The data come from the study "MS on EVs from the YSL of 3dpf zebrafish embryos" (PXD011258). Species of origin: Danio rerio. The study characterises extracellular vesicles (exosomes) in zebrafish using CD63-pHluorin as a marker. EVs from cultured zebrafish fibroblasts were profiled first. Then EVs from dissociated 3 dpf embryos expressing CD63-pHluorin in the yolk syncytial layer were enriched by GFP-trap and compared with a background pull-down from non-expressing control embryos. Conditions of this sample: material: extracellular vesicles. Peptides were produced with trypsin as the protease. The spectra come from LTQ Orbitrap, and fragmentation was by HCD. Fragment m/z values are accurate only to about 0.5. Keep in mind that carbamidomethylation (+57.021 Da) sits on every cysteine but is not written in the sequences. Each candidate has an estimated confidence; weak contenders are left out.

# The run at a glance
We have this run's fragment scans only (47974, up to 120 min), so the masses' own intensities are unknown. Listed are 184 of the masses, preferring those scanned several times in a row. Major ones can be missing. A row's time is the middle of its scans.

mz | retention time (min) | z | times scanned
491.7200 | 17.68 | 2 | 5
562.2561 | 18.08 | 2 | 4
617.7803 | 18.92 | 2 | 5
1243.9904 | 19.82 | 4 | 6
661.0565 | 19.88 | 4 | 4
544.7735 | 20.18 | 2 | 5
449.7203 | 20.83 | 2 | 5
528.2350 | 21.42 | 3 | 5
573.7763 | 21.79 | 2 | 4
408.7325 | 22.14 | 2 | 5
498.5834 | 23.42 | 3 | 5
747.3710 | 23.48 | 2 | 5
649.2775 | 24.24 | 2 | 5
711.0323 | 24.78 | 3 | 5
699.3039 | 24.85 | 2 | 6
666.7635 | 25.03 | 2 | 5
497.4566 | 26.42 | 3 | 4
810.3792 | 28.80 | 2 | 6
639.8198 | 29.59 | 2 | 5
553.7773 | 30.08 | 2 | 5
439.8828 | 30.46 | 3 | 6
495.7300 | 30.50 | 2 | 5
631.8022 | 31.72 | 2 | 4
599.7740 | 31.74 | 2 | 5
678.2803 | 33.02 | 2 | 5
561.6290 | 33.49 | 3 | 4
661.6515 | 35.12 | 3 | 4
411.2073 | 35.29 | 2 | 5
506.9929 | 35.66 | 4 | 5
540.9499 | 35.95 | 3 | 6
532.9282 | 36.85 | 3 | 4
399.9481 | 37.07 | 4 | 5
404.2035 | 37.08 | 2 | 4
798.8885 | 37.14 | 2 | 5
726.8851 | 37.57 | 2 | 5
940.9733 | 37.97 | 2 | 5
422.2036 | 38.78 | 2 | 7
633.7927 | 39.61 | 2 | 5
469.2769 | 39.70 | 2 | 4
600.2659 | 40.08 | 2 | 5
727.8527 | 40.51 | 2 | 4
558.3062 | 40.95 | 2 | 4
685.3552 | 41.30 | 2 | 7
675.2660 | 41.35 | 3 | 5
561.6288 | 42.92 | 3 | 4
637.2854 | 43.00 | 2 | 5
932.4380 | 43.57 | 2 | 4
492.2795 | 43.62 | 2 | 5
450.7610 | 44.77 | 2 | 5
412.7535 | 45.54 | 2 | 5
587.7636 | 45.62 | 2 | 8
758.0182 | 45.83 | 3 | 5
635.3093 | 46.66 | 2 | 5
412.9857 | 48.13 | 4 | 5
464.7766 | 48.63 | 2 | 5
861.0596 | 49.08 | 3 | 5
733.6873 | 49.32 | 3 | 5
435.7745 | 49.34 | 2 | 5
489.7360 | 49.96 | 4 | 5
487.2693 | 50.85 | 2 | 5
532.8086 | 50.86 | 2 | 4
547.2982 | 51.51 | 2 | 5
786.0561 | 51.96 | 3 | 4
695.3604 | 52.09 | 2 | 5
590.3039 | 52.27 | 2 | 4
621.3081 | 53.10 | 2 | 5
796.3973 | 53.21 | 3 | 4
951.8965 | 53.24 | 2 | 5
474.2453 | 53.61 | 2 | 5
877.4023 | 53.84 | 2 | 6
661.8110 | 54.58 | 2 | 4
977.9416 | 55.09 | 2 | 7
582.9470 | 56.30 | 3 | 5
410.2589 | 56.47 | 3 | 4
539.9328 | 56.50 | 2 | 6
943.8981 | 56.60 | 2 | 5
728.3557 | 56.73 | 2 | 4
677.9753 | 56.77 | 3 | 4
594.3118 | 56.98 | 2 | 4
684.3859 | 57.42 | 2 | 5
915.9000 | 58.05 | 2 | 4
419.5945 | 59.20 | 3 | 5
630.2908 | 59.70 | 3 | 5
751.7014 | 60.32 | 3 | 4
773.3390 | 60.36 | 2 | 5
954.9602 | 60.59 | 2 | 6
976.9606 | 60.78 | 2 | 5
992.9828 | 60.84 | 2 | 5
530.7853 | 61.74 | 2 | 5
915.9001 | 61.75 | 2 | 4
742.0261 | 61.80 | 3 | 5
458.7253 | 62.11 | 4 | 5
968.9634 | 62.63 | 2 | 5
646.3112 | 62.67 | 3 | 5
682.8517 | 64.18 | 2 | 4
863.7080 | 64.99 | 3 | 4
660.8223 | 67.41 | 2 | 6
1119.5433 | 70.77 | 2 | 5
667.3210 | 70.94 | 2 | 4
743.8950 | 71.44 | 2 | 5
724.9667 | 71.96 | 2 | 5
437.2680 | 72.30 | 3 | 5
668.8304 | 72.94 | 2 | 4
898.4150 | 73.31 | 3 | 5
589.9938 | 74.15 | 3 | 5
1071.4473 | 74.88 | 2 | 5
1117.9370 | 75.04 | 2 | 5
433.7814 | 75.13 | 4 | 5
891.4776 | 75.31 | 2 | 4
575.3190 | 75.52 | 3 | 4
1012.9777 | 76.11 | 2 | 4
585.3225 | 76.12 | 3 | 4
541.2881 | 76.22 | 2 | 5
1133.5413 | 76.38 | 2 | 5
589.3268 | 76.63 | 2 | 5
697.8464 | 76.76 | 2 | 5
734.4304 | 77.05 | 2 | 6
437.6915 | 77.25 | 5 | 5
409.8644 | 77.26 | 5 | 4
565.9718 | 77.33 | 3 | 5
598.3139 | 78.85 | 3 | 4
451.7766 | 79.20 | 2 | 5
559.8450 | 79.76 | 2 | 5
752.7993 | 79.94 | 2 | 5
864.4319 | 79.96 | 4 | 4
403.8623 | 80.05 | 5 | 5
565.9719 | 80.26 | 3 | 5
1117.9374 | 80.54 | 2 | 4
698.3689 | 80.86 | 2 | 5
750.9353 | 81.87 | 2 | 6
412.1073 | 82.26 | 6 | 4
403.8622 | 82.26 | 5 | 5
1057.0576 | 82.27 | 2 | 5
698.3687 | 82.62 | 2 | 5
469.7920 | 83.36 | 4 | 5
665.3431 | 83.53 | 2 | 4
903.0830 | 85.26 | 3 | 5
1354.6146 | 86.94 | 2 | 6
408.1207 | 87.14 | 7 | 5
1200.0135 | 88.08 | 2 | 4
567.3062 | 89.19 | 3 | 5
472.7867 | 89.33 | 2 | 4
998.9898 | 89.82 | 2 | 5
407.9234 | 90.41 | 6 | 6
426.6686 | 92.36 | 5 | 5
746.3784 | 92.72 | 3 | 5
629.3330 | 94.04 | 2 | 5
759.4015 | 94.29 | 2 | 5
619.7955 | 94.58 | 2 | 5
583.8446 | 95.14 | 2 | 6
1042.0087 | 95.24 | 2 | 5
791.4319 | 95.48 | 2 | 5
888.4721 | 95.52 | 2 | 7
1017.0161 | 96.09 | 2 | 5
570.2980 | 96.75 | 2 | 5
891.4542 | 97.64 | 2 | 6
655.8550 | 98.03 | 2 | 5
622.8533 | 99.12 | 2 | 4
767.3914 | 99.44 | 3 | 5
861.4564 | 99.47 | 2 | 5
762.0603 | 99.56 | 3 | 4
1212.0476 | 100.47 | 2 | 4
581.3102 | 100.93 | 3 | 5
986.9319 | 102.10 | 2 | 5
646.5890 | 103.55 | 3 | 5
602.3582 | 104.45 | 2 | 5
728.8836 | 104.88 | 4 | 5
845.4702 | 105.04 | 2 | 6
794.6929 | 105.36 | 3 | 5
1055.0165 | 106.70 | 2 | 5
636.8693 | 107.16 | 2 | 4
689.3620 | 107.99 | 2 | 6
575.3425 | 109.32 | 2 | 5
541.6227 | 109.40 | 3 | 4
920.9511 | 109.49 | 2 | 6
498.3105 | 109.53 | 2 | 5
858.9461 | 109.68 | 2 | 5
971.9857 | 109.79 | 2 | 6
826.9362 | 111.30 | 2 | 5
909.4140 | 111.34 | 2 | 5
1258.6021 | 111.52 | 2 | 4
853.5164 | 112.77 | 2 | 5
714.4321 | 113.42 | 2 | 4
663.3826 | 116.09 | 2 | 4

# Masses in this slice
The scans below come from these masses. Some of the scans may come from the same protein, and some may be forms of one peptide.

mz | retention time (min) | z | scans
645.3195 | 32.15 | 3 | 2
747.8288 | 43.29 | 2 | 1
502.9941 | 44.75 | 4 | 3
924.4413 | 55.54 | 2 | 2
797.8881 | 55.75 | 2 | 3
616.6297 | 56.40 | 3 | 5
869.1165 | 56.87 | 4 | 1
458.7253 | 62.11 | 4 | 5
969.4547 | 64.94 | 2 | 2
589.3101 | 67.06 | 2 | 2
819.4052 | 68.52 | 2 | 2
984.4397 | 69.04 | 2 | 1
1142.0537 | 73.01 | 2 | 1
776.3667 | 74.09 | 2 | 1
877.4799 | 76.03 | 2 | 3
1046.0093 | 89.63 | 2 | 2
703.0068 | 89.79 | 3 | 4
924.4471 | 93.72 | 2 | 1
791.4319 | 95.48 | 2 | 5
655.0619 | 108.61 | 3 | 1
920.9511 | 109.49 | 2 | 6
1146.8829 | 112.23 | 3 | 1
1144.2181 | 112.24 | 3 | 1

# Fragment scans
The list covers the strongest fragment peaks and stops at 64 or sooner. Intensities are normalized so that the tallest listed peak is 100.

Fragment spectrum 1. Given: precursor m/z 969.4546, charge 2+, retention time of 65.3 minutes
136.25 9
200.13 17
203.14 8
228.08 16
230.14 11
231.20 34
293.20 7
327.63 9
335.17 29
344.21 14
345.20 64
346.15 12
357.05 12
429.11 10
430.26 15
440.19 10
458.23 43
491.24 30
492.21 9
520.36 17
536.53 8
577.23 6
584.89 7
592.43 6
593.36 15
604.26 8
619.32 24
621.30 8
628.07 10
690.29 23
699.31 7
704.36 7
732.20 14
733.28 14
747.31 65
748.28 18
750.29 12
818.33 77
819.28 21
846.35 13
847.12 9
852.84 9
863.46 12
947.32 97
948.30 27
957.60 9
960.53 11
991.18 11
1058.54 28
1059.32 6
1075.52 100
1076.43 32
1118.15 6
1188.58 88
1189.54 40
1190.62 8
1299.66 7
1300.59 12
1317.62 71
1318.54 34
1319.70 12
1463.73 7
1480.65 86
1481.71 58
Peak identities: 335.17 y2; 491.24 y4; 619.32 y5; 690.29 y6; 747.31 y7; 818.33 y8; 947.32 y9; 1075.52 y10; 1188.58 y11; 1317.62 y12; 1480.65 y13; 231.20 b2; 345.20 b3; 458.23 b4; 621.30 b5; 750.29 b6; 863.46 b7; 1058.54 y10-17; 1299.66 y12-18; 1300.59 y12-17; 1463.73 y13-17; 440.19 b4-18; 604.26 b5-17; 733.28 b6-17; 846.35 b7-17; 203.14 a2; 430.26 a4; 593.36 a5; 960.53 precursor-18^2; 136.25 imm. Y; 492.21 y4 isotope; 748.28 y7 isotope; 819.28 y8 isotope; 948.30 y9 isotope; 1076.43 y10 isotope; 1189.54 y11 isotope; 1318.54 y12 isotope; 1481.71 y13 isotope
Peptide: TQ(+0.98)NIYELQEAGAQGVCR [70%]; alternatively TQN(+0.98)IYELQEAGAQGVCR [25%]
Too few site-determining ions to place the modification firmly.

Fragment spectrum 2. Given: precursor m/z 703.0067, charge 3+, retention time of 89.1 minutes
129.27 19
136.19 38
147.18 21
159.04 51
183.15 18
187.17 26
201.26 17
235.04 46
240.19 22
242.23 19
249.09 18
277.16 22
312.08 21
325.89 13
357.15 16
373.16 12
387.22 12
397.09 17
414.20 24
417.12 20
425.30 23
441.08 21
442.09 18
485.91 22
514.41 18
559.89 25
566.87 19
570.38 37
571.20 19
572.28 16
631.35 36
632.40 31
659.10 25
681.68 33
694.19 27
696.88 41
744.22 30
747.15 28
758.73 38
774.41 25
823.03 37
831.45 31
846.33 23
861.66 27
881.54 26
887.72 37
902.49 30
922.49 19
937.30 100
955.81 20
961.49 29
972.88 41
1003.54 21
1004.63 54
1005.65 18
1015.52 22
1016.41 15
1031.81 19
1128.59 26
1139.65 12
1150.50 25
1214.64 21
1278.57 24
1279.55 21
Peak identities: 147.18 y1; 631.35 y5; 831.45 y7; 902.49 y8; 1003.54 y9; 1150.50 y10; 1278.57 y11; 747.15 y13^2; 1004.63 y18^2; 187.17 b2; 373.16 b4; 774.41 b15^2; 566.87 y10-18^2; 240.19 b3-18; 159.04 a2; 1279.55 y11 isotope
Peptide: VSADLETIQM(+15.99)TASLAM(+15.99)HEK [99%]

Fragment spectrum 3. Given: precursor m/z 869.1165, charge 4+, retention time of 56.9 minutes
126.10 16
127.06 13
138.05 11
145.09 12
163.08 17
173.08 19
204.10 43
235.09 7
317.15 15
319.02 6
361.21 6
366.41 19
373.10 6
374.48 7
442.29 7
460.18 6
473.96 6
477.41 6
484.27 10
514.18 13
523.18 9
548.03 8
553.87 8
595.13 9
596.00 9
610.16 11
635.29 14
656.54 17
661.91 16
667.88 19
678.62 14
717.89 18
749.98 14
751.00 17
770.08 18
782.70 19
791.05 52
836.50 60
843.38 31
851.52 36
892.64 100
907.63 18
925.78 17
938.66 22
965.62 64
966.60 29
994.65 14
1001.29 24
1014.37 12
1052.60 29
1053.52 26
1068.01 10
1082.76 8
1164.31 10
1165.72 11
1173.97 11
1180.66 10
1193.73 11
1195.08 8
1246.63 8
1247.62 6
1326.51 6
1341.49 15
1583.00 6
Peak identities: nothing assigned
Peptide: unassigned

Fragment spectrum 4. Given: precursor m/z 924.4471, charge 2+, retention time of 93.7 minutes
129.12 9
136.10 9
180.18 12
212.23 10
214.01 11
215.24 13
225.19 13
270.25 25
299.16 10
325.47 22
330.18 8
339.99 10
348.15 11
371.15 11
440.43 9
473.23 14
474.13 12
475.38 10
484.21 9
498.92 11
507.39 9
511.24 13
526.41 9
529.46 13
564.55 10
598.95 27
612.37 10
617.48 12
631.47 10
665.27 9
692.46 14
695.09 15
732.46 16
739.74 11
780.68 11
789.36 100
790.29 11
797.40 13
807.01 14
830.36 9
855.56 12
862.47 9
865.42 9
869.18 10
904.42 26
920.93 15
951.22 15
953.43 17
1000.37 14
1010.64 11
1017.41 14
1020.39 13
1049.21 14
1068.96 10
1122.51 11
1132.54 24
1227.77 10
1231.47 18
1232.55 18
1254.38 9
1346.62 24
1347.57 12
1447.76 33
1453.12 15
Peak identities: 692.46 y6; 789.36 y7; 904.42 y8; 1017.41 y9; 1132.54 y10; 1231.47 y11; 1346.62 y12; 1447.76 y13; 270.25 b3; 617.48 b6; 484.21 b5-18; 129.12 a2 or y1-18; 790.29 y7 isotope; 1347.57 y12 isotope
Peptide: VGLMTDVDLDPGCTLNK [99%]

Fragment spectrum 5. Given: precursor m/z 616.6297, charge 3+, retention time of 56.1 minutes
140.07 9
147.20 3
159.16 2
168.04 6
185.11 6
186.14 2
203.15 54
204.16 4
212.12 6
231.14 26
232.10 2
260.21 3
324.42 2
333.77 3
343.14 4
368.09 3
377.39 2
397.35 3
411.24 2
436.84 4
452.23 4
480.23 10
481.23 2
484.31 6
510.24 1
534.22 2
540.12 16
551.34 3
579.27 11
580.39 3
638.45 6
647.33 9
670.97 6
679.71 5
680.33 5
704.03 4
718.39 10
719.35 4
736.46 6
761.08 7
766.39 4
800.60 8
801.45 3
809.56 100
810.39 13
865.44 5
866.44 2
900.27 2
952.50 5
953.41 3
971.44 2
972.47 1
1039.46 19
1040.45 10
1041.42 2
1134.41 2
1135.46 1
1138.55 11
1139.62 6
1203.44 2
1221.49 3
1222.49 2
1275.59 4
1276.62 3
Peak identities: 147.20 y1; 260.21 y2; 397.35 y3; 484.31 y4; 647.33 y5; 718.39 y6; 865.44 y7; 952.50 y8; 1039.46 y9; 1138.55 y10; 1275.59 y11; 638.45 y11^2; 704.03 y12^2; 761.08 y13^2; 809.56 y14^2; 540.12 y14^3; 231.14 b2; 800.60 y14-18^2; 203.15 a2; 719.35 y6 isotope; 866.44 y7 isotope; 953.41 y8 isotope; 1040.45 y9 isotope; 1139.62 y10 isotope; 1276.62 y11 isotope
Peptide: TEPNMHVSSFAYSHIK [98%]

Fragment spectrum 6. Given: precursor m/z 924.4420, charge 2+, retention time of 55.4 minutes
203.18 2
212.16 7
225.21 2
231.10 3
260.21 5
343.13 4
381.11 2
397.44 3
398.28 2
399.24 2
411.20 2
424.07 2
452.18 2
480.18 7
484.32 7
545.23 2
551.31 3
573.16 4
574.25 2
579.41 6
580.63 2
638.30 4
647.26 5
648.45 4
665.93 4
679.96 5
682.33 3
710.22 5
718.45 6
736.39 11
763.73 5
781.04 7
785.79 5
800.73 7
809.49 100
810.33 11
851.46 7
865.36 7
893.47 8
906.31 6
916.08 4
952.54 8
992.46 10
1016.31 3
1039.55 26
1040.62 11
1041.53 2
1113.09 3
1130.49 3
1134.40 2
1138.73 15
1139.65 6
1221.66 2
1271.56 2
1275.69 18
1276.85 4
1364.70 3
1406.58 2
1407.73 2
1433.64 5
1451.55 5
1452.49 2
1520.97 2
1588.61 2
Same neutral mass as scan 5, in a different charge state. Recurring here: that scan's y4, y5, y6, y8, y9, y10, y11 and y11^2.
Peak identities: 260.21 y2; 397.44 y3; 484.32 y4; 647.26 y5; 718.45 y6; 952.54 y8; 1039.55 y9; 1138.73 y10; 1275.69 y11; 638.30 y11^2; 231.10 b2; 573.16 b5; 710.22 b6; 1130.49 b10; 1364.70 b12; 1451.55 b13; 1433.64 b13-18; 203.18 a2; 545.23 a5; 682.33 a6; 809.49 b7 or y14^2; 1040.62 y9 isotope; 1139.65 y10 isotope; 1276.85 y11 isotope; 1452.49 b13 isotope
Peptide: TEPNMHVSSFAYSHIK [99%]

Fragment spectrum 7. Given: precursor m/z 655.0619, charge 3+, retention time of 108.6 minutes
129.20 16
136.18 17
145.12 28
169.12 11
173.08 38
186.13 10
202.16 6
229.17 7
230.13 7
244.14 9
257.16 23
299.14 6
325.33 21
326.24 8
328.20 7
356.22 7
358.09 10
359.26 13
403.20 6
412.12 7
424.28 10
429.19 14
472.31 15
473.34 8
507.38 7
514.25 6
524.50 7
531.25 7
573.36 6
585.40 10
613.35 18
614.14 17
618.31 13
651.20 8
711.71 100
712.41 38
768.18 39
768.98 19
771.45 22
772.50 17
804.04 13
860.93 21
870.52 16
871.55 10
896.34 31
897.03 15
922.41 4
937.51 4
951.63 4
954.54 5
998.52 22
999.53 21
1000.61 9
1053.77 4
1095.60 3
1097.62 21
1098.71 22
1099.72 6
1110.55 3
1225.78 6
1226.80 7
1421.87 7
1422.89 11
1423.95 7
Peak identities: 359.26 y3; 472.31 y4; 585.40 y5; 771.45 y7; 870.52 y8; 998.52 y9; 1097.62 y10; 1225.78 y11; 613.35 y11^2; 1421.87 y13; 711.71 y13^2; 768.18 y14^2; 860.93 y16^2; 896.34 y17^2; 173.08 b2; 244.14 b3; 358.09 b4; 429.19 b5; 412.12 b5-17; 145.12 a2; 514.25 a6; 871.55 y8 isotope
Peptide: TAANALPVKVQVDAILALR [99%]

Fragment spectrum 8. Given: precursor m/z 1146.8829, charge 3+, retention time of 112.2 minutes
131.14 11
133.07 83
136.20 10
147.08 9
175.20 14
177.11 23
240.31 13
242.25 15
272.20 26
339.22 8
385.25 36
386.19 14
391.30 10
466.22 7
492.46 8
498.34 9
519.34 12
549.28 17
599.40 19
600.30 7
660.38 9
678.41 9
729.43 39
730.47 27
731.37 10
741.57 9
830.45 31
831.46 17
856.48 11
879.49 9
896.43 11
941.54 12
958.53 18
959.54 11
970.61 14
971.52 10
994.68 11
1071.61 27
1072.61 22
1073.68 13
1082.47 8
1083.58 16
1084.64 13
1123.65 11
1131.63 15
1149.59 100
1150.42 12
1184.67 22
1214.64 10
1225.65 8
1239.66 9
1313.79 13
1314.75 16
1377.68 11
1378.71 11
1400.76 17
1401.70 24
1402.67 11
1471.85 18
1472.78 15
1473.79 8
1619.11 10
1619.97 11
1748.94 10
Peak identities: 175.20 y1; 272.20 y2; 385.25 y3; 498.34 y4; 599.40 y5; 741.57 y7; 856.48 y8; 970.61 y9; 1083.58 y10; 1214.64 y11; 1377.68 y12; 896.43 y18^2; 1123.65 y22^2; 339.22 b3-17; 1225.65 b22-18^2; 136.20 imm. Y; 600.30 y5 isotope; 971.52 y9 isotope; 1084.64 y10 isotope; 1378.71 y12 isotope
Peptide: AFHMDYYYTPLMIGAAGSAYMINDAATILPR picked at isotope +1 [90%]

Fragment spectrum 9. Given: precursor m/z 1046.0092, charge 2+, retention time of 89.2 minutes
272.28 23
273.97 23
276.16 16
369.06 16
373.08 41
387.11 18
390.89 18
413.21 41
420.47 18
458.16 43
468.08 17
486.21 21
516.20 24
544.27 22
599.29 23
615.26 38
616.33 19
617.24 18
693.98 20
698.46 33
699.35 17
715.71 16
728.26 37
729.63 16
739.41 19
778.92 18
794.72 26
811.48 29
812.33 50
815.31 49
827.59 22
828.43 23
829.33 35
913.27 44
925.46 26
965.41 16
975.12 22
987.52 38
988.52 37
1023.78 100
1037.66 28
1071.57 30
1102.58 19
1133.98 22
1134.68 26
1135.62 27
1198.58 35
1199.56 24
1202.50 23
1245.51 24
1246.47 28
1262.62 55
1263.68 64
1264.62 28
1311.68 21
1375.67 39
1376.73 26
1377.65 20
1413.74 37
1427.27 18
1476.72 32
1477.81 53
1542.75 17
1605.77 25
Compared with scan 2, the neutral mass is about 15.99 Da lighter. The peaks in common include that scan's b4. Shifted by that mass: that scan's y7 to 815.31, y9 to 987.52, y11 to 1262.62.
Peak identities: 276.16 y2; 413.21 y3; 544.27 y4; 728.26 y6; 815.31 y7; 987.52 y9; 1262.62 y11; 1375.67 y12; 1476.72 y13; 1605.77 y14; 373.08 b4; 486.21 b5; 829.33 b8; 1245.51 y11-17; 811.48 b8-18; 615.26 y5 or b6; 1376.73 y12 isotope
Peptide: VSADLETIQM(+15.99)TASLAMHEK [99%]

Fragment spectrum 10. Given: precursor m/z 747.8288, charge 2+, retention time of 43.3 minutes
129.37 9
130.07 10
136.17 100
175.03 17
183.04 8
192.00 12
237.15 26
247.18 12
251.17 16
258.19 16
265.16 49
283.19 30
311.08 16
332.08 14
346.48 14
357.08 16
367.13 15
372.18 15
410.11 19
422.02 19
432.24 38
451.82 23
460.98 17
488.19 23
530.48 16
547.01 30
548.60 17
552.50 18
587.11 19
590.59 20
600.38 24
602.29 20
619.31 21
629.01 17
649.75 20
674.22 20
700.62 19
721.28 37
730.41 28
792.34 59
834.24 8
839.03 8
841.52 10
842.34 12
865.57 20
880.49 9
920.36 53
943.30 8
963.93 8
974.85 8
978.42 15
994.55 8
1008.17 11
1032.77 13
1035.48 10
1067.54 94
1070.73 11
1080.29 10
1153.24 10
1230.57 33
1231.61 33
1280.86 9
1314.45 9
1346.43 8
Peak identities: 175.03 y1; 432.24 y3; 721.28 y6; 792.34 y7; 920.36 y8; 460.98 y8^2; 1067.54 y9; 1230.57 y10; 265.16 b2; 247.18 b2-18; 410.11 b3-18; 237.15 a2; 1035.48 a9
Peptide: YTYFQASSDQER [99%]

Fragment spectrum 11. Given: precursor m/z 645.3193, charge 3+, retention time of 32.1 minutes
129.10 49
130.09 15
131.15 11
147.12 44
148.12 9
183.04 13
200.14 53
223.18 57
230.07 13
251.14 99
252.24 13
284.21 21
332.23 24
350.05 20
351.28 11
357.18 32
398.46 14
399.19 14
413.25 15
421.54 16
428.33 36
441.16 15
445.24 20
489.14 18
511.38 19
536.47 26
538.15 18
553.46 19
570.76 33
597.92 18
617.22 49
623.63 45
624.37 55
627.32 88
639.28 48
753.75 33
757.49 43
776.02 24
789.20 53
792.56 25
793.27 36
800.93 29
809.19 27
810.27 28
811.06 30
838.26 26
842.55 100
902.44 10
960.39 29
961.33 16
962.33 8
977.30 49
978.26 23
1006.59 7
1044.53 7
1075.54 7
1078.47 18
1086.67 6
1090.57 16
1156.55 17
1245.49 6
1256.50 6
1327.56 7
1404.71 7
Peak identities: 147.12 y1; 357.18 y3; 428.33 y4; 398.46 y7^2; 1156.55 y10; 757.49 y13^2; 793.27 y14^2; 842.55 y15^2; 251.14 b2; 350.05 b3; 536.47 b5; 570.76 b10^2; 753.75 b13^2; 789.20 b14^2; 838.26 b15^2; 129.10 y1-18; 332.23 b3-18; 223.18 a2
Peptide: HLVAN(+0.98)NKDM(+15.99)VHDDAPLK [75%]; alternatively HLVANN(+0.98)KDM(+15.99)VHDDAPLK [10%]; alternatively HLVAN(+0.98)NKDMVH(+15.99)DDAPLK [10%]
Too few site-determining ions to place the modification firmly.

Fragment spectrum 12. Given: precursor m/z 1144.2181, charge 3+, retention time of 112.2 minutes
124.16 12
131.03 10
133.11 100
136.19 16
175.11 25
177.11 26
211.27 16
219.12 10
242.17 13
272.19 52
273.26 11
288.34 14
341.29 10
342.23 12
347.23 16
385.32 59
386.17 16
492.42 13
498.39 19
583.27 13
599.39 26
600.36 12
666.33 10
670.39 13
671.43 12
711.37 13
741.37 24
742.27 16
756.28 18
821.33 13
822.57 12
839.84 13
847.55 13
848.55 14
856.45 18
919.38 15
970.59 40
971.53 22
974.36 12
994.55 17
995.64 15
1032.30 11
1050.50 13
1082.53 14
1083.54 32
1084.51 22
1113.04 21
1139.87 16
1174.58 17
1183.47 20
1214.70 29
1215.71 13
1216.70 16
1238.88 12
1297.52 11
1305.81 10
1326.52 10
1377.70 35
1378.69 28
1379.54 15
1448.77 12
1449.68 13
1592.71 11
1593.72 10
Peak identities: 175.11 y1; 272.19 y2; 385.32 y3; 498.39 y4; 599.39 y5; 670.39 y6; 741.37 y7; 856.45 y8; 970.59 y9; 1083.54 y10; 1214.70 y11; 1377.70 y12; 1448.77 y13; 1592.71 y15; 219.12 b2; 847.55 b14^2; 136.19 imm. Y; 386.17 y3 isotope; 600.36 y5 isotope; 971.53 y9 isotope; 1084.51 y10 isotope; 1215.71 y11 isotope; 1378.69 y12 isotope; 1449.68 y13 isotope; 1593.72 y15 isotope
Peptide: AFHMDYYHTPLM(+15.99)IGAAGSAYMINDAATILPR picked at isotope +3 [50%]; alternatively AFHM(+15.99)DYYHTPLMIGAAGSAYMINDAATILPR picked at isotope +3 [45%]
Too few site-determining ions to place the modification firmly.

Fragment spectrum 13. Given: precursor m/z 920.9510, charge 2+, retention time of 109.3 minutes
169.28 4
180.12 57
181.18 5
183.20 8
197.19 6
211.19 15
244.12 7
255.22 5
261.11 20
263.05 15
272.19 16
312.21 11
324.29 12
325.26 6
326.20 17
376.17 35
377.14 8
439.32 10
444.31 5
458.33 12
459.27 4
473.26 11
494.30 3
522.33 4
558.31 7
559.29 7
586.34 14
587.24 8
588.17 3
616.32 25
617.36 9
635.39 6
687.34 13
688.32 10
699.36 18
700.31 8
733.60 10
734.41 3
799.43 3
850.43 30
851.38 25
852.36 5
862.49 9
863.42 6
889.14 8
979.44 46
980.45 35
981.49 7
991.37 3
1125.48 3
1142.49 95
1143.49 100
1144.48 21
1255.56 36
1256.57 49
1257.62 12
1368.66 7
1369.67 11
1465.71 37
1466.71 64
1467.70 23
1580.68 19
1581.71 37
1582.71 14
Peak identities: 272.19 y2; 458.33 y3; 559.29 y4; 616.32 y5; 687.34 y6; 850.43 y7; 979.44 y8; 1142.49 y9; 1255.56 y10; 1368.66 y11; 1465.71 y12; 733.60 y12^2; 1580.68 y13; 261.11 b2; 376.17 b3; 473.26 b4; 586.34 b5; 699.36 b6; 862.49 b7; 991.37 b8; 255.22 y2-17; 1125.48 y9-17; 244.12 b2-17; 558.31 a5; 377.14 b3 isotope; 459.27 y3 isotope; 617.36 y5 isotope; 700.31 b6 isotope; 980.45 y8 isotope
Peptide: LM(+15.99)DPLLYEYAGTWPR [99%]

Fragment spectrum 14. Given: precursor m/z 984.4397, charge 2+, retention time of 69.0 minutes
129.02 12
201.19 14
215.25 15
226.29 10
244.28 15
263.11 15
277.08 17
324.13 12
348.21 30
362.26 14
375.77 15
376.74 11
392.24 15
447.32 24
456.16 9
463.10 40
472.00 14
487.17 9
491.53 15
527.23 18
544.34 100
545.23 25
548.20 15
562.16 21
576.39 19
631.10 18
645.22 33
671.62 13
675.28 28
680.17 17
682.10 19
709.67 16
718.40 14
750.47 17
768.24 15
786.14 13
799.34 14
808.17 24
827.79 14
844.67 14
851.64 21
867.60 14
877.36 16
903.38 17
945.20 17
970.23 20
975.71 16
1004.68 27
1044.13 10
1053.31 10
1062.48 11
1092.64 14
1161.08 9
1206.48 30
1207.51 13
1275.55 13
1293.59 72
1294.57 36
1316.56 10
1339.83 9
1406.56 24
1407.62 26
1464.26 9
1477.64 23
Peak identities: 447.32 y4; 544.34 y5; 645.22 y6; 903.38 y8; 1206.48 y11; 1293.59 y12; 1406.56 y13; 1477.64 y14; 215.25 b2; 362.26 b3; 562.16 b5; 675.28 b6; 877.36 b8; 129.02 y1-18; 527.23 y5-17; 1275.55 y12-18; 463.10 a4; 975.71 precursor-18^2; 545.23 y5 isotope; 1207.51 y11 isotope; 1294.57 y12 isotope
Peptide: VDFEALSDSTEETPADNK [99%]

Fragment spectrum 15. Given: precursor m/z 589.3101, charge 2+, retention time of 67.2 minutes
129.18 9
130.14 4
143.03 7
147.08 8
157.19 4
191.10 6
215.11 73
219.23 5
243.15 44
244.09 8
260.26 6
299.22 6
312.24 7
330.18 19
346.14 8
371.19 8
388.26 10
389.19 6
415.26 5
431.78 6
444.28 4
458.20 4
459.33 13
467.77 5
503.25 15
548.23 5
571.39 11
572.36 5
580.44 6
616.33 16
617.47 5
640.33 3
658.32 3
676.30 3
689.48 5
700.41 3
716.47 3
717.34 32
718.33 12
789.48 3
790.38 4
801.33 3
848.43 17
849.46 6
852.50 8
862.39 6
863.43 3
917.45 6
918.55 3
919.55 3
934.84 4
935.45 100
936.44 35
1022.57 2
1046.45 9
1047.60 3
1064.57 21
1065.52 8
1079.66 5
Peak identities: 147.08 y1; 260.26 y2; 388.26 y3; 503.25 y4; 616.33 y5; 717.34 y6; 848.43 y7; 935.45 y8; 1064.57 y9; 243.15 b2; 330.18 b3; 790.38 b7; 129.18 y1-18; 371.19 y3-17; 700.41 y6-17; 917.45 y8-18; 459.33 y8-18^2; 1046.45 y9-18; 312.24 b3-18; 215.11 a2; 580.44 precursor-18^2; 617.47 y5 isotope; 718.33 y6 isotope; 849.46 y7 isotope; 918.55 y8-18 isotope; 936.44 y8 isotope; 1047.60 y9-18 isotope; 1065.52 y9 isotope
Peptide: LESMTLDQLK [99%]

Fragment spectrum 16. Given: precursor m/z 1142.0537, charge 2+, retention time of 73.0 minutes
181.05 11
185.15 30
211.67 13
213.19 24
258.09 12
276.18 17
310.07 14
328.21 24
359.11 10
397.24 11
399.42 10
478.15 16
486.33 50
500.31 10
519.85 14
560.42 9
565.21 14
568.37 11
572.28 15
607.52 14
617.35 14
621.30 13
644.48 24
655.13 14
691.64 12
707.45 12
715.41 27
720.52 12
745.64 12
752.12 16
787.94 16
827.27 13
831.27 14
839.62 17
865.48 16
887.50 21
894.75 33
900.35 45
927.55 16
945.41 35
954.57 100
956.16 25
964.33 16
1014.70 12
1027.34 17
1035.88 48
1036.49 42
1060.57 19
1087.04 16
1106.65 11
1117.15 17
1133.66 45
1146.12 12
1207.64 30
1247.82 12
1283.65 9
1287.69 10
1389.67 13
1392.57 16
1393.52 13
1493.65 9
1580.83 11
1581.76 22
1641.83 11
Peak identities: 276.18 y2; 486.33 y4; 644.48 y6; 715.41 y7; 900.35 y9; 1060.57 y10; 1207.64 y11; 1392.57 y13; 1493.65 y14; 1580.83 y15; 954.57 y18^2; 1035.88 y19^2; 213.19 b2; 258.09 y2-18; 185.15 a2; 1393.52 y13 isotope
Peptide: VIYPTESTGQFCGQAGTPLEK [99%]

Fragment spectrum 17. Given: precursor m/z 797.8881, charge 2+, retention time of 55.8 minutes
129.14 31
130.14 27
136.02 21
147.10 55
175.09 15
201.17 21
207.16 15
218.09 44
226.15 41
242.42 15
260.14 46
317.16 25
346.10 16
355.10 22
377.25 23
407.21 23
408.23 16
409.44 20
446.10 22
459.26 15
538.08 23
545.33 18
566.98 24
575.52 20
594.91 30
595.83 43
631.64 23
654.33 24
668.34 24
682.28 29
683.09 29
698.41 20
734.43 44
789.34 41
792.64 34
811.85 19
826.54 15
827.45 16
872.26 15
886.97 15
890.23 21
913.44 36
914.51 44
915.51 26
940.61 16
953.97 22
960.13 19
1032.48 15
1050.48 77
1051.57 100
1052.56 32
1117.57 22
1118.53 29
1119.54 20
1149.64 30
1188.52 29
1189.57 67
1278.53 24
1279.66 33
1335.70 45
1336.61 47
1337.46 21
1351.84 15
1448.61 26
Peak identities: 147.10 y1; 260.14 y2; 407.21 y3; 826.54 y7; 913.44 y8; 1050.48 y9; 1149.64 y10; 575.52 y10^2; 1278.53 y11; 218.09 b2; 317.16 b3; 446.10 b4; 545.33 b5; 682.28 b6; 1117.57 b10; 1188.52 b11; 594.91 b11^2; 1335.70 b12; 668.34 b12^2; 1448.61 b13; 129.14 y1-18; 1032.48 y9-18; 654.33 a6; 789.34 precursor-18^2; 136.02 imm. Y; 1336.61 b12 isotope
Peptide: GCVEVHSYNAAFIK [99%]

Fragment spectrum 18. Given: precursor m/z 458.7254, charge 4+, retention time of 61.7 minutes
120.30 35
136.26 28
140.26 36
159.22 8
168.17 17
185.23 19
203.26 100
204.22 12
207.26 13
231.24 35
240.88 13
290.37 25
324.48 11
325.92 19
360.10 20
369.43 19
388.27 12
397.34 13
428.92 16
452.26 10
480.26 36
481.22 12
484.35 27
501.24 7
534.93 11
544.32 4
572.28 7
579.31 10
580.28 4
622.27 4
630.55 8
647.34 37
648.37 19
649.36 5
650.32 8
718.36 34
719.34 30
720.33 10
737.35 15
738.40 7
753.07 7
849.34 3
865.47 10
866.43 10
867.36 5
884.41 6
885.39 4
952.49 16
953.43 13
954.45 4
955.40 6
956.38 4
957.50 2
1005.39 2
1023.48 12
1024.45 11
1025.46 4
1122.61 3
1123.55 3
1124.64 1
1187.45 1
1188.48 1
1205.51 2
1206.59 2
Peak identities: 397.34 y3; 484.35 y4; 647.34 y5; 324.48 y5^2; 865.47 y7; 952.49 y8; 1023.48 y9; 1122.61 y10; 630.55 y11^2; 753.07 y13^2; 534.93 y14^3; 231.24 b2; 203.26 a2; 718.36 y6 or b13^2; 120.30 imm. F; 136.26 imm. Y; 648.37 y5 isotope
Peptide: TEPNMHVASFAYSHIK [99%]

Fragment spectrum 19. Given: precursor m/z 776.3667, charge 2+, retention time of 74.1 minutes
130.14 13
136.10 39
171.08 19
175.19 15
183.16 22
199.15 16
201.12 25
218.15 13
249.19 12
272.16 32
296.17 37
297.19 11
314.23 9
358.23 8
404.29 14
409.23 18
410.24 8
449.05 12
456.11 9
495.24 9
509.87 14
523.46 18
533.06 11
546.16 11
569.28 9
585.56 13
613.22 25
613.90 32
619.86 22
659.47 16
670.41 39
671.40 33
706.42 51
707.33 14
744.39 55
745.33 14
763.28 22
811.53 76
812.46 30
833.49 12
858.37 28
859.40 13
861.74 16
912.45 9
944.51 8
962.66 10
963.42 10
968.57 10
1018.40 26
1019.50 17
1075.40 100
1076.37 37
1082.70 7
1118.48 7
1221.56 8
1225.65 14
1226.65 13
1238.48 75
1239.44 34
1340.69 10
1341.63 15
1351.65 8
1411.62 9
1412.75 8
Peak identities: 218.15 y2; 404.29 y3; 744.39 y6; 858.37 y7; 1018.40 y8; 509.87 y8^2; 1075.40 y9; 1238.48 y10; 619.86 y10^2; 1351.65 y11; 201.12 b2; 314.23 b3; 130.14 y1-17; 1221.56 y10-17; 183.16 b2-18; 296.17 b3-18; 136.10 imm. Y; 745.33 y6 isotope; 859.40 y7 isotope; 1076.37 y9 isotope; 1239.44 y10 isotope
Peptide: LSIYGCNPNEWAK [99%]

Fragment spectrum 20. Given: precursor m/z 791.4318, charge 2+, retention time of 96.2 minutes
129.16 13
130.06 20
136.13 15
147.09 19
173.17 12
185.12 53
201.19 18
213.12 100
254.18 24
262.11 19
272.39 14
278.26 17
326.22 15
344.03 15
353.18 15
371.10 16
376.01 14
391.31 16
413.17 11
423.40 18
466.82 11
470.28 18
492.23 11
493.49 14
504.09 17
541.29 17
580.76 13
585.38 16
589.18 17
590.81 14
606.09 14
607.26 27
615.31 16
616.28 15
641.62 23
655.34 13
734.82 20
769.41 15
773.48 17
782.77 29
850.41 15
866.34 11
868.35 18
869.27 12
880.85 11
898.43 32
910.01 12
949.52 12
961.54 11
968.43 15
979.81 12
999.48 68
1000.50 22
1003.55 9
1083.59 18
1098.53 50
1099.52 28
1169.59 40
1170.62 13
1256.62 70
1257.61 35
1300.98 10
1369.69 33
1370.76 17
Peak identities: 147.09 y1; 278.26 y2; 391.31 y3; 655.34 y5; 769.41 y6; 898.43 y7; 999.48 y8; 1098.53 y9; 1169.59 y10; 585.38 y10^2; 1256.62 y11; 1369.69 y12; 213.12 b2; 326.22 b3; 413.17 b4; 129.16 y1-18; 130.06 y1-17; 185.12 a2; 136.13 imm. Y; 1000.50 y8 isotope; 1099.52 y9 isotope; 1170.62 y10 isotope; 1257.61 y11 isotope; 1370.76 y12 isotope
Peptide: VLLSAVTENTYLMK [99%]

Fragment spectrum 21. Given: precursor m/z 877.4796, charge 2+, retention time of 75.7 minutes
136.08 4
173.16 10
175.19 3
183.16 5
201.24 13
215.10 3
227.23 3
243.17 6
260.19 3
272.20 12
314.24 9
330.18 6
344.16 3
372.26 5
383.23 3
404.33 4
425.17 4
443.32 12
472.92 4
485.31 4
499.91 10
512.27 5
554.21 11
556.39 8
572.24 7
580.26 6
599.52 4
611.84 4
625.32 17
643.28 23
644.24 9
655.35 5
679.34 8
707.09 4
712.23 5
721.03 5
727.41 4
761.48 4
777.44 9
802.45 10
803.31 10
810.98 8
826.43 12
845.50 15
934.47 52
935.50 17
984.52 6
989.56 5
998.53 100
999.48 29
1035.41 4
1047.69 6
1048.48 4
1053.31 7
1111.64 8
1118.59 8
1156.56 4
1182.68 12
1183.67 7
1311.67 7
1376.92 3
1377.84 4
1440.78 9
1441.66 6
Peak identities: 175.19 y1; 272.20 y2; 655.35 y6; 998.53 y9; 499.91 y9^2; 1111.64 y10; 556.39 y10^2; 1182.68 y11; 1311.67 y12; 1440.78 y13; 721.03 y13^2; 777.44 y14^2; 201.24 b2; 314.24 b3; 443.32 b4; 572.24 b5; 643.28 b6; 383.23 y3-17; 183.16 b2-18; 425.17 b4-18; 554.21 b5-18; 625.32 b6-18; 173.16 a2; 644.24 b6 isotope; 999.48 y9 isotope; 1183.67 y11 isotope; 1441.66 y13 isotope
Peptide: SIIEEAIPM(+15.99)VTGPKPR [99%]

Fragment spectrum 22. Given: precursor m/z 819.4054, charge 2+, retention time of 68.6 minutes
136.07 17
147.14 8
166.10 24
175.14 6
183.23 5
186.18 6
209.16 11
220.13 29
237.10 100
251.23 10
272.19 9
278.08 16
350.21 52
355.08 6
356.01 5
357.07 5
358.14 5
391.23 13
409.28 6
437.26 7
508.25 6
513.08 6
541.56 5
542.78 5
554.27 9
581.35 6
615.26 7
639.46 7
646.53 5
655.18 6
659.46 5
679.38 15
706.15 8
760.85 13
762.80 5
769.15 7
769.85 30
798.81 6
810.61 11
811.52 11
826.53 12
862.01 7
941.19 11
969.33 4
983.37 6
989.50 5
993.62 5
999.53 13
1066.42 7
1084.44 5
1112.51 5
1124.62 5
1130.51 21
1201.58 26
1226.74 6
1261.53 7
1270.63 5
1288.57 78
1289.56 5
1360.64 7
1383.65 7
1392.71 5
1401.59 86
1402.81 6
Peak identities: 147.14 y1; 278.08 y2; 391.23 y3; 554.27 y4; 999.53 y8; 1130.51 y9; 1201.58 y10; 1288.57 y11; 1401.59 y12; 769.85 y13^2; 237.10 b2; 350.21 b3; 437.26 b4; 508.25 b5; 639.46 b6; 983.37 b9; 1084.44 b10; 1360.64 b12; 1112.51 y9-18; 1270.63 y11-18; 1383.65 y12-18; 760.85 y13-18^2; 220.13 b2-17; 1066.42 b10-18; 209.16 a2; 409.28 a4; 810.61 precursor-18^2; 136.07 imm. Y; 1289.56 y11 isotope
Peptide: VHLSAMTENTYLMK [99%]

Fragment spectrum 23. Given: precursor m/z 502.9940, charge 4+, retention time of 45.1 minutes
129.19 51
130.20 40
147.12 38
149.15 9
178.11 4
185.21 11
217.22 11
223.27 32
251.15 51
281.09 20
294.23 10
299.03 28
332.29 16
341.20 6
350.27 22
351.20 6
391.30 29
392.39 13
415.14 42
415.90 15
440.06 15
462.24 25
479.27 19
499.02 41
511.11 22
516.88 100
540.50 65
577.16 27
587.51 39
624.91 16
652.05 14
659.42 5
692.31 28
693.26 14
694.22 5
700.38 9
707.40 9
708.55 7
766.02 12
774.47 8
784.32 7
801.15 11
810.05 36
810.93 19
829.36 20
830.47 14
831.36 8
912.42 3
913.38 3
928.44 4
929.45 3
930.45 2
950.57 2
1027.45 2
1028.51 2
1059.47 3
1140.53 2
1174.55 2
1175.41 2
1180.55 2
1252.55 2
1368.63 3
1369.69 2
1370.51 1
Peak identities: 147.12 y1; 294.23 y2; 391.30 y3; 462.24 y4; 577.16 y5; 692.31 y6; 829.36 y7; 415.14 y7^2; 928.44 y8; 1059.47 y9; 1174.55 y10; 652.05 y11^2; 766.02 y13^2; 624.91 y16^3; 251.15 b2; 350.27 b3; 479.27 b4; 707.40 b6; 950.57 b8; 1180.55 b10; 659.42 b11^2; 440.06 b11^3; 774.47 b13^2; 516.88 b13^3; 810.05 b14^2; 540.50 b14^3; 129.19 y1-18; 332.29 b3-18; 801.15 b14-18^2; 223.27 a2; 351.20 b3 isotope; 693.26 y6 isotope
Peptide: HLVENNKDMVHDDAPFK [99%]

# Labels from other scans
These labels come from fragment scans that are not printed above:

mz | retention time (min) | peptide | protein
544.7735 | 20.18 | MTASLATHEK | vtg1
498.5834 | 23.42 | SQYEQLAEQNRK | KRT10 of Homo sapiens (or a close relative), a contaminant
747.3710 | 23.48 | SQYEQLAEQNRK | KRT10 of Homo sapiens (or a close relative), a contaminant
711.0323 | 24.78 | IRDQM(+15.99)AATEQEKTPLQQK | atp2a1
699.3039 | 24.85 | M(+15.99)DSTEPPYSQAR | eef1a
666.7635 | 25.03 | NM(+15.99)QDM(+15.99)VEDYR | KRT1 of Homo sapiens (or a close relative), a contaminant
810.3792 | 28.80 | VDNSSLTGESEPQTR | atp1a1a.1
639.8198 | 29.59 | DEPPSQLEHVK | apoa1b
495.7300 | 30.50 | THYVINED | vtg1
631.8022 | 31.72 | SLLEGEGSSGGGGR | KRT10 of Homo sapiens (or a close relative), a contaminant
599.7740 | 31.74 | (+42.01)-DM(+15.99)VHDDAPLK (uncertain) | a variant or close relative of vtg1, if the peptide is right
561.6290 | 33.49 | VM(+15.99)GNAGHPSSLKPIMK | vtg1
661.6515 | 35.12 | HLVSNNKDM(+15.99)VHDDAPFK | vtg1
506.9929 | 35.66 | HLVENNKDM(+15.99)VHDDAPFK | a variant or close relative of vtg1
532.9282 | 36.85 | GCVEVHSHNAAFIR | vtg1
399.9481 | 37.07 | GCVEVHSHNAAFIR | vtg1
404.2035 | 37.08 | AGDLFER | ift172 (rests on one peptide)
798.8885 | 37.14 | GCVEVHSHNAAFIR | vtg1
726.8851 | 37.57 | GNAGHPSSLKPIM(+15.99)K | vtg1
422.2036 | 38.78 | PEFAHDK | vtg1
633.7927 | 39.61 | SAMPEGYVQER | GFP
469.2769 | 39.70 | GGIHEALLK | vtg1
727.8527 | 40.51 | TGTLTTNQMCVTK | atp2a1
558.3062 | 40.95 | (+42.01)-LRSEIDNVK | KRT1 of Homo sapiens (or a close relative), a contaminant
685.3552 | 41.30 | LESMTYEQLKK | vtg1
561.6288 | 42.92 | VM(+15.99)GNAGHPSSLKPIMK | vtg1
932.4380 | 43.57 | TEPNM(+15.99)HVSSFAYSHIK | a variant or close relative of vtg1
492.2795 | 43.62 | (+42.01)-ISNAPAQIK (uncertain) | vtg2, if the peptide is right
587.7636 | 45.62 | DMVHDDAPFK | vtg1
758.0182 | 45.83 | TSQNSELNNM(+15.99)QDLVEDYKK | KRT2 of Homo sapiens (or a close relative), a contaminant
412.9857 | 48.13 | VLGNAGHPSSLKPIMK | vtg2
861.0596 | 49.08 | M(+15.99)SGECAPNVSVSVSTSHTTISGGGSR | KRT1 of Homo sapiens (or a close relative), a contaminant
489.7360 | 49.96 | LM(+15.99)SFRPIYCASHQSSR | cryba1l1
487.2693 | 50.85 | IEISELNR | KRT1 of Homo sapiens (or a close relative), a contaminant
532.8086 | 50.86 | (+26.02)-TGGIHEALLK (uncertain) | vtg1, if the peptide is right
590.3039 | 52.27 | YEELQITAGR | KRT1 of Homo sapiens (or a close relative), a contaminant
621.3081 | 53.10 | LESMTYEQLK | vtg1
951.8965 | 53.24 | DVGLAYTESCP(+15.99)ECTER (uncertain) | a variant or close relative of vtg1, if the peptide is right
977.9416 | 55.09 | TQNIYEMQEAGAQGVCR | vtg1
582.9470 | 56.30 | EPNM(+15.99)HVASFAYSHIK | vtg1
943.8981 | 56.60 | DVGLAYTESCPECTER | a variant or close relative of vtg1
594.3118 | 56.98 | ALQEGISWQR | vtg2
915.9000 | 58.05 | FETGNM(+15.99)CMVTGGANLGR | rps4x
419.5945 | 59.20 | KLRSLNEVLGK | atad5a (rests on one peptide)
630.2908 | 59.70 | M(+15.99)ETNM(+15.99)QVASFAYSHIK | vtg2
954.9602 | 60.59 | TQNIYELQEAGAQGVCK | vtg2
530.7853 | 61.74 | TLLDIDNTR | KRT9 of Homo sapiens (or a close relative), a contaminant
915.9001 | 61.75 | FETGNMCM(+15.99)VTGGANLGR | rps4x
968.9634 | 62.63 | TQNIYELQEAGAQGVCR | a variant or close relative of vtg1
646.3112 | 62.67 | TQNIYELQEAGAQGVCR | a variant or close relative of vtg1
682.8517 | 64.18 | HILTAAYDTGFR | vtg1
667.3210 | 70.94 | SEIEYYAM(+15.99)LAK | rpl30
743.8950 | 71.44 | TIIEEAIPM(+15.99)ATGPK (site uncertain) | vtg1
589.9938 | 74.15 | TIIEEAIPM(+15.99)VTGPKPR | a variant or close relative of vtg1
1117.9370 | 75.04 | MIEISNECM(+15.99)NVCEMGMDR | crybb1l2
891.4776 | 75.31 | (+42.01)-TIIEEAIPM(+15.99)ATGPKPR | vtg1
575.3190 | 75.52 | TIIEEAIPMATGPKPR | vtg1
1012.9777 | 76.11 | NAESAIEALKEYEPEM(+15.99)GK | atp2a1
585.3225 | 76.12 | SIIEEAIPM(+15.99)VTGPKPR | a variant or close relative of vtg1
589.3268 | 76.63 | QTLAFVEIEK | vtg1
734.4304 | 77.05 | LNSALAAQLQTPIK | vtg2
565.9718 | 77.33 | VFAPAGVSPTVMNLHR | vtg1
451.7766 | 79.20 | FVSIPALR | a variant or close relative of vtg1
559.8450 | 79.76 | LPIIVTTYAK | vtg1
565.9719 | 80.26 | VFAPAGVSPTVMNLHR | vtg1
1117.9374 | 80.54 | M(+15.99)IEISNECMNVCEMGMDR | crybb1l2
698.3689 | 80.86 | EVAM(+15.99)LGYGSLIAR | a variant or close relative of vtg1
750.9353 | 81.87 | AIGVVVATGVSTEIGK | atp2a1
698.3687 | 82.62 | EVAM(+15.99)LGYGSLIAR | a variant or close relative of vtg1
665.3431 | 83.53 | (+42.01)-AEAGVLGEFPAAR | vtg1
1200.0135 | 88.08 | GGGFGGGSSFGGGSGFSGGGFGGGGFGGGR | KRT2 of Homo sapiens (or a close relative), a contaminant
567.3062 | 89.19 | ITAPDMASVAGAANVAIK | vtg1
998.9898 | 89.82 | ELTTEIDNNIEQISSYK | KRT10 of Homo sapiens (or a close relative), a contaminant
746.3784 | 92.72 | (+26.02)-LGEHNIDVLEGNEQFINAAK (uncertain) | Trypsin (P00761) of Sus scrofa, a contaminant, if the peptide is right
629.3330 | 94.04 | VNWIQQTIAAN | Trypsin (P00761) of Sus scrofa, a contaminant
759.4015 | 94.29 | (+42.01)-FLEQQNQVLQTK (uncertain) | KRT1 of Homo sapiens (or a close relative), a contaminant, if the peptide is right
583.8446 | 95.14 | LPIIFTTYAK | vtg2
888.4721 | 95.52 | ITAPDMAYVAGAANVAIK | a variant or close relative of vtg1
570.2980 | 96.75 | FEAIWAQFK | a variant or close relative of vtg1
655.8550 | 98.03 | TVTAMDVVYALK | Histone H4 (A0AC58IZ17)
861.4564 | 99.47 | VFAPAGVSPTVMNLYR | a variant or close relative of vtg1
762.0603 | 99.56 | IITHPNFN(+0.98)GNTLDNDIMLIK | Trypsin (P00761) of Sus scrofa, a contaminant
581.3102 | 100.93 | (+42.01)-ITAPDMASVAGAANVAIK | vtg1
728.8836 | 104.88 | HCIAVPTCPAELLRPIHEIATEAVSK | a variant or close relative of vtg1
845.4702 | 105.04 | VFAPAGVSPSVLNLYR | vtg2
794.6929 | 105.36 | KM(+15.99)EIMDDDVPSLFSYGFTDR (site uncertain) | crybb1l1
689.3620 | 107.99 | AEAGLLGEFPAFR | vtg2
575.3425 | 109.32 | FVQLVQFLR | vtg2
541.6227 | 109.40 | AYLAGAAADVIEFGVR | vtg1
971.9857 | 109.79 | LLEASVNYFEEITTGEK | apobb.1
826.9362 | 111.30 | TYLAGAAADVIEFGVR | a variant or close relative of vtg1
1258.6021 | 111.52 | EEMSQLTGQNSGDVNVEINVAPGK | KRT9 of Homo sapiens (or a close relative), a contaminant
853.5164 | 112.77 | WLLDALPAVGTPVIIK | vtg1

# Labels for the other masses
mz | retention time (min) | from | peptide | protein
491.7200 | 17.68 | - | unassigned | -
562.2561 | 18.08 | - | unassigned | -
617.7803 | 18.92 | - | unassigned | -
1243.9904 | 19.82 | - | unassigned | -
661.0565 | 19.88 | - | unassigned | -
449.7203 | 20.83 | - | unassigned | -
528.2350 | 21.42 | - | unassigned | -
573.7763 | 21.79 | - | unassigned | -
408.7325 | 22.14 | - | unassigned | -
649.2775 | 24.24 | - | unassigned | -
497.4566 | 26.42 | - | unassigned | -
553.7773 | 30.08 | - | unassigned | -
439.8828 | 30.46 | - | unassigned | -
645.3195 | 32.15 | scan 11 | HLVAN(+0.98)NKDM(+15.99)VHDDAPLK (site uncertain) | a variant or close relative of vtg1
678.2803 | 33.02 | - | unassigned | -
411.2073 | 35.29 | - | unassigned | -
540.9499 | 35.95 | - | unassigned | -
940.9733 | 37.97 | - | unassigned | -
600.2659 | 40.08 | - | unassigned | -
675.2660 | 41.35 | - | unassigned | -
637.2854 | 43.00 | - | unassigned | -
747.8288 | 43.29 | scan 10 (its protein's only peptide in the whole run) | YTYFQASSDQER | sec24c (rests on one peptide)
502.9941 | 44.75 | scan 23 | HLVENNKDMVHDDAPFK | a variant or close relative of vtg1
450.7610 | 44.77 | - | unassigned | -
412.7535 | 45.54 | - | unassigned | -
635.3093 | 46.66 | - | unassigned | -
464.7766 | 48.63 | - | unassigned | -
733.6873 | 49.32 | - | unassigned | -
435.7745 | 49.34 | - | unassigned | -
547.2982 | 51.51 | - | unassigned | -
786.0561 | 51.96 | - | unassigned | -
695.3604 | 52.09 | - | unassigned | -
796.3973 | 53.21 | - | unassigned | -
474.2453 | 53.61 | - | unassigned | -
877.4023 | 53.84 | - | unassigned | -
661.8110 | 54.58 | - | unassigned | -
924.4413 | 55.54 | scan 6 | TEPNMHVSSFAYSHIK | a variant or close relative of vtg1
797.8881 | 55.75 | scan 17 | GCVEVHSYNAAFIK | a variant or close relative of vtg1
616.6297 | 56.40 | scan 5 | TEPNMHVSSFAYSHIK | a variant or close relative of vtg1
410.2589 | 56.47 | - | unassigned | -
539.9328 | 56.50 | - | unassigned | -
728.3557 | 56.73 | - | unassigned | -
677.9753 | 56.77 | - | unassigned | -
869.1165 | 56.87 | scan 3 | unassigned | -
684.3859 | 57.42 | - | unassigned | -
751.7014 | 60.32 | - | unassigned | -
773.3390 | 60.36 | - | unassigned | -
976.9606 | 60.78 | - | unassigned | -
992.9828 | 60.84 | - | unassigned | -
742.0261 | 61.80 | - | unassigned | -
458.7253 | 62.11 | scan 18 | TEPNMHVASFAYSHIK | a variant or close relative of vtg1
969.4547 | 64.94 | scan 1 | TQ(+0.98)NIYELQEAGAQGVCR (site uncertain) | a variant or close relative of vtg1
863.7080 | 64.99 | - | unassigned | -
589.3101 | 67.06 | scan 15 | LESMTLDQLK | a variant or close relative of vtg1
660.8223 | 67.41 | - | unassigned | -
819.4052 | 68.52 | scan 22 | VHLSAMTENTYLMK | a variant or close relative of vtg1
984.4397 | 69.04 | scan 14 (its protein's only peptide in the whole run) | VDFEALSDSTEETPADNK | itga2.2 (rests on one peptide)
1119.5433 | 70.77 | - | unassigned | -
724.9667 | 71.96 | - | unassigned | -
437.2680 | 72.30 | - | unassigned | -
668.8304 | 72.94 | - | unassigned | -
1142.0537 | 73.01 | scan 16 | VIYPTESTGQFCGQAGTPLEK | slc44a2
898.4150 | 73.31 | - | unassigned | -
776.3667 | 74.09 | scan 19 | LSIYGCNPNEWAK | ampd1
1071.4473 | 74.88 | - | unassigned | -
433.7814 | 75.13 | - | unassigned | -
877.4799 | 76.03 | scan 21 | SIIEEAIPM(+15.99)VTGPKPR | a variant or close relative of vtg1
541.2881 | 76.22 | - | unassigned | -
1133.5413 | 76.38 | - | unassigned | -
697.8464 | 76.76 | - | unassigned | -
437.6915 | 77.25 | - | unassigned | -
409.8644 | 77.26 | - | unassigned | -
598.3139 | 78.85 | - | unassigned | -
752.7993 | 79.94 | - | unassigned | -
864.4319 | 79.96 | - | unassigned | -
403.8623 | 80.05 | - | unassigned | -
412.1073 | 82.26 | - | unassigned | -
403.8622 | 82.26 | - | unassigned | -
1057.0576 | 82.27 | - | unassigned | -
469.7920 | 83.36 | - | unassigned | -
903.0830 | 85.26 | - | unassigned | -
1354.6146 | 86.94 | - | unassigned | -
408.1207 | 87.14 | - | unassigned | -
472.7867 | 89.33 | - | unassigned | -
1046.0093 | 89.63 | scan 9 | VSADLETIQM(+15.99)TASLAMHEK | a variant or close relative of vtg1
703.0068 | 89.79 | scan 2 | VSADLETIQM(+15.99)TASLAM(+15.99)HEK | a variant or close relative of vtg1
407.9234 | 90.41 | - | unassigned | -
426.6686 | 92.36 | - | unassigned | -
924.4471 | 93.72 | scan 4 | VGLMTDVDLDPGCTLNK | tars1
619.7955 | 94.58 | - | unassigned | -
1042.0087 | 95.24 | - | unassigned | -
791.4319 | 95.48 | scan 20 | VLLSAVTENTYLMK | a variant or close relative of vtg1
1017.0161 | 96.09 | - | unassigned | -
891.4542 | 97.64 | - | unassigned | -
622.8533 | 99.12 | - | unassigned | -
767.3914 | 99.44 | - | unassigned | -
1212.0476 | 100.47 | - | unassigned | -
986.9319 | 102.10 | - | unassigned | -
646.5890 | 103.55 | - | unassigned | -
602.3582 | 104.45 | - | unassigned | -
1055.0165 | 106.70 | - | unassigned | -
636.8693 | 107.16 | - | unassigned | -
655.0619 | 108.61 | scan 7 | TAANALPVKVQVDAILALR | a variant or close relative of vtg1
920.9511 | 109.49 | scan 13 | LM(+15.99)DPLLYEYAGTWPR | a variant or close relative of vtg1
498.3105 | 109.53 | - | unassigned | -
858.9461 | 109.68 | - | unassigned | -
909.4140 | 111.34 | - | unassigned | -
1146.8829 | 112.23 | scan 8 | AFHMDYYYTPLMIGAAGSAYMINDAATILPR picked at isotope +1 | a variant or close relative of vtg1
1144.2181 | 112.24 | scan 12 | AFHMDYYHTPLM(+15.99)IGAAGSAYMINDAATILPR picked at isotope +3 (site uncertain) | a variant or close relative of vtg1
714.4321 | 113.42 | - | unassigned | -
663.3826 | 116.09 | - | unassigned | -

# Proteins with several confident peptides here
- Scans 1, 2, 5, 6, 7, 8, 9, 11, 12, 13, 15, 17, 18, 20, 21, 22 and 23: 15 peptides of Vitellogenin 1 (vtg1, Q1LWN2) or of its close relatives.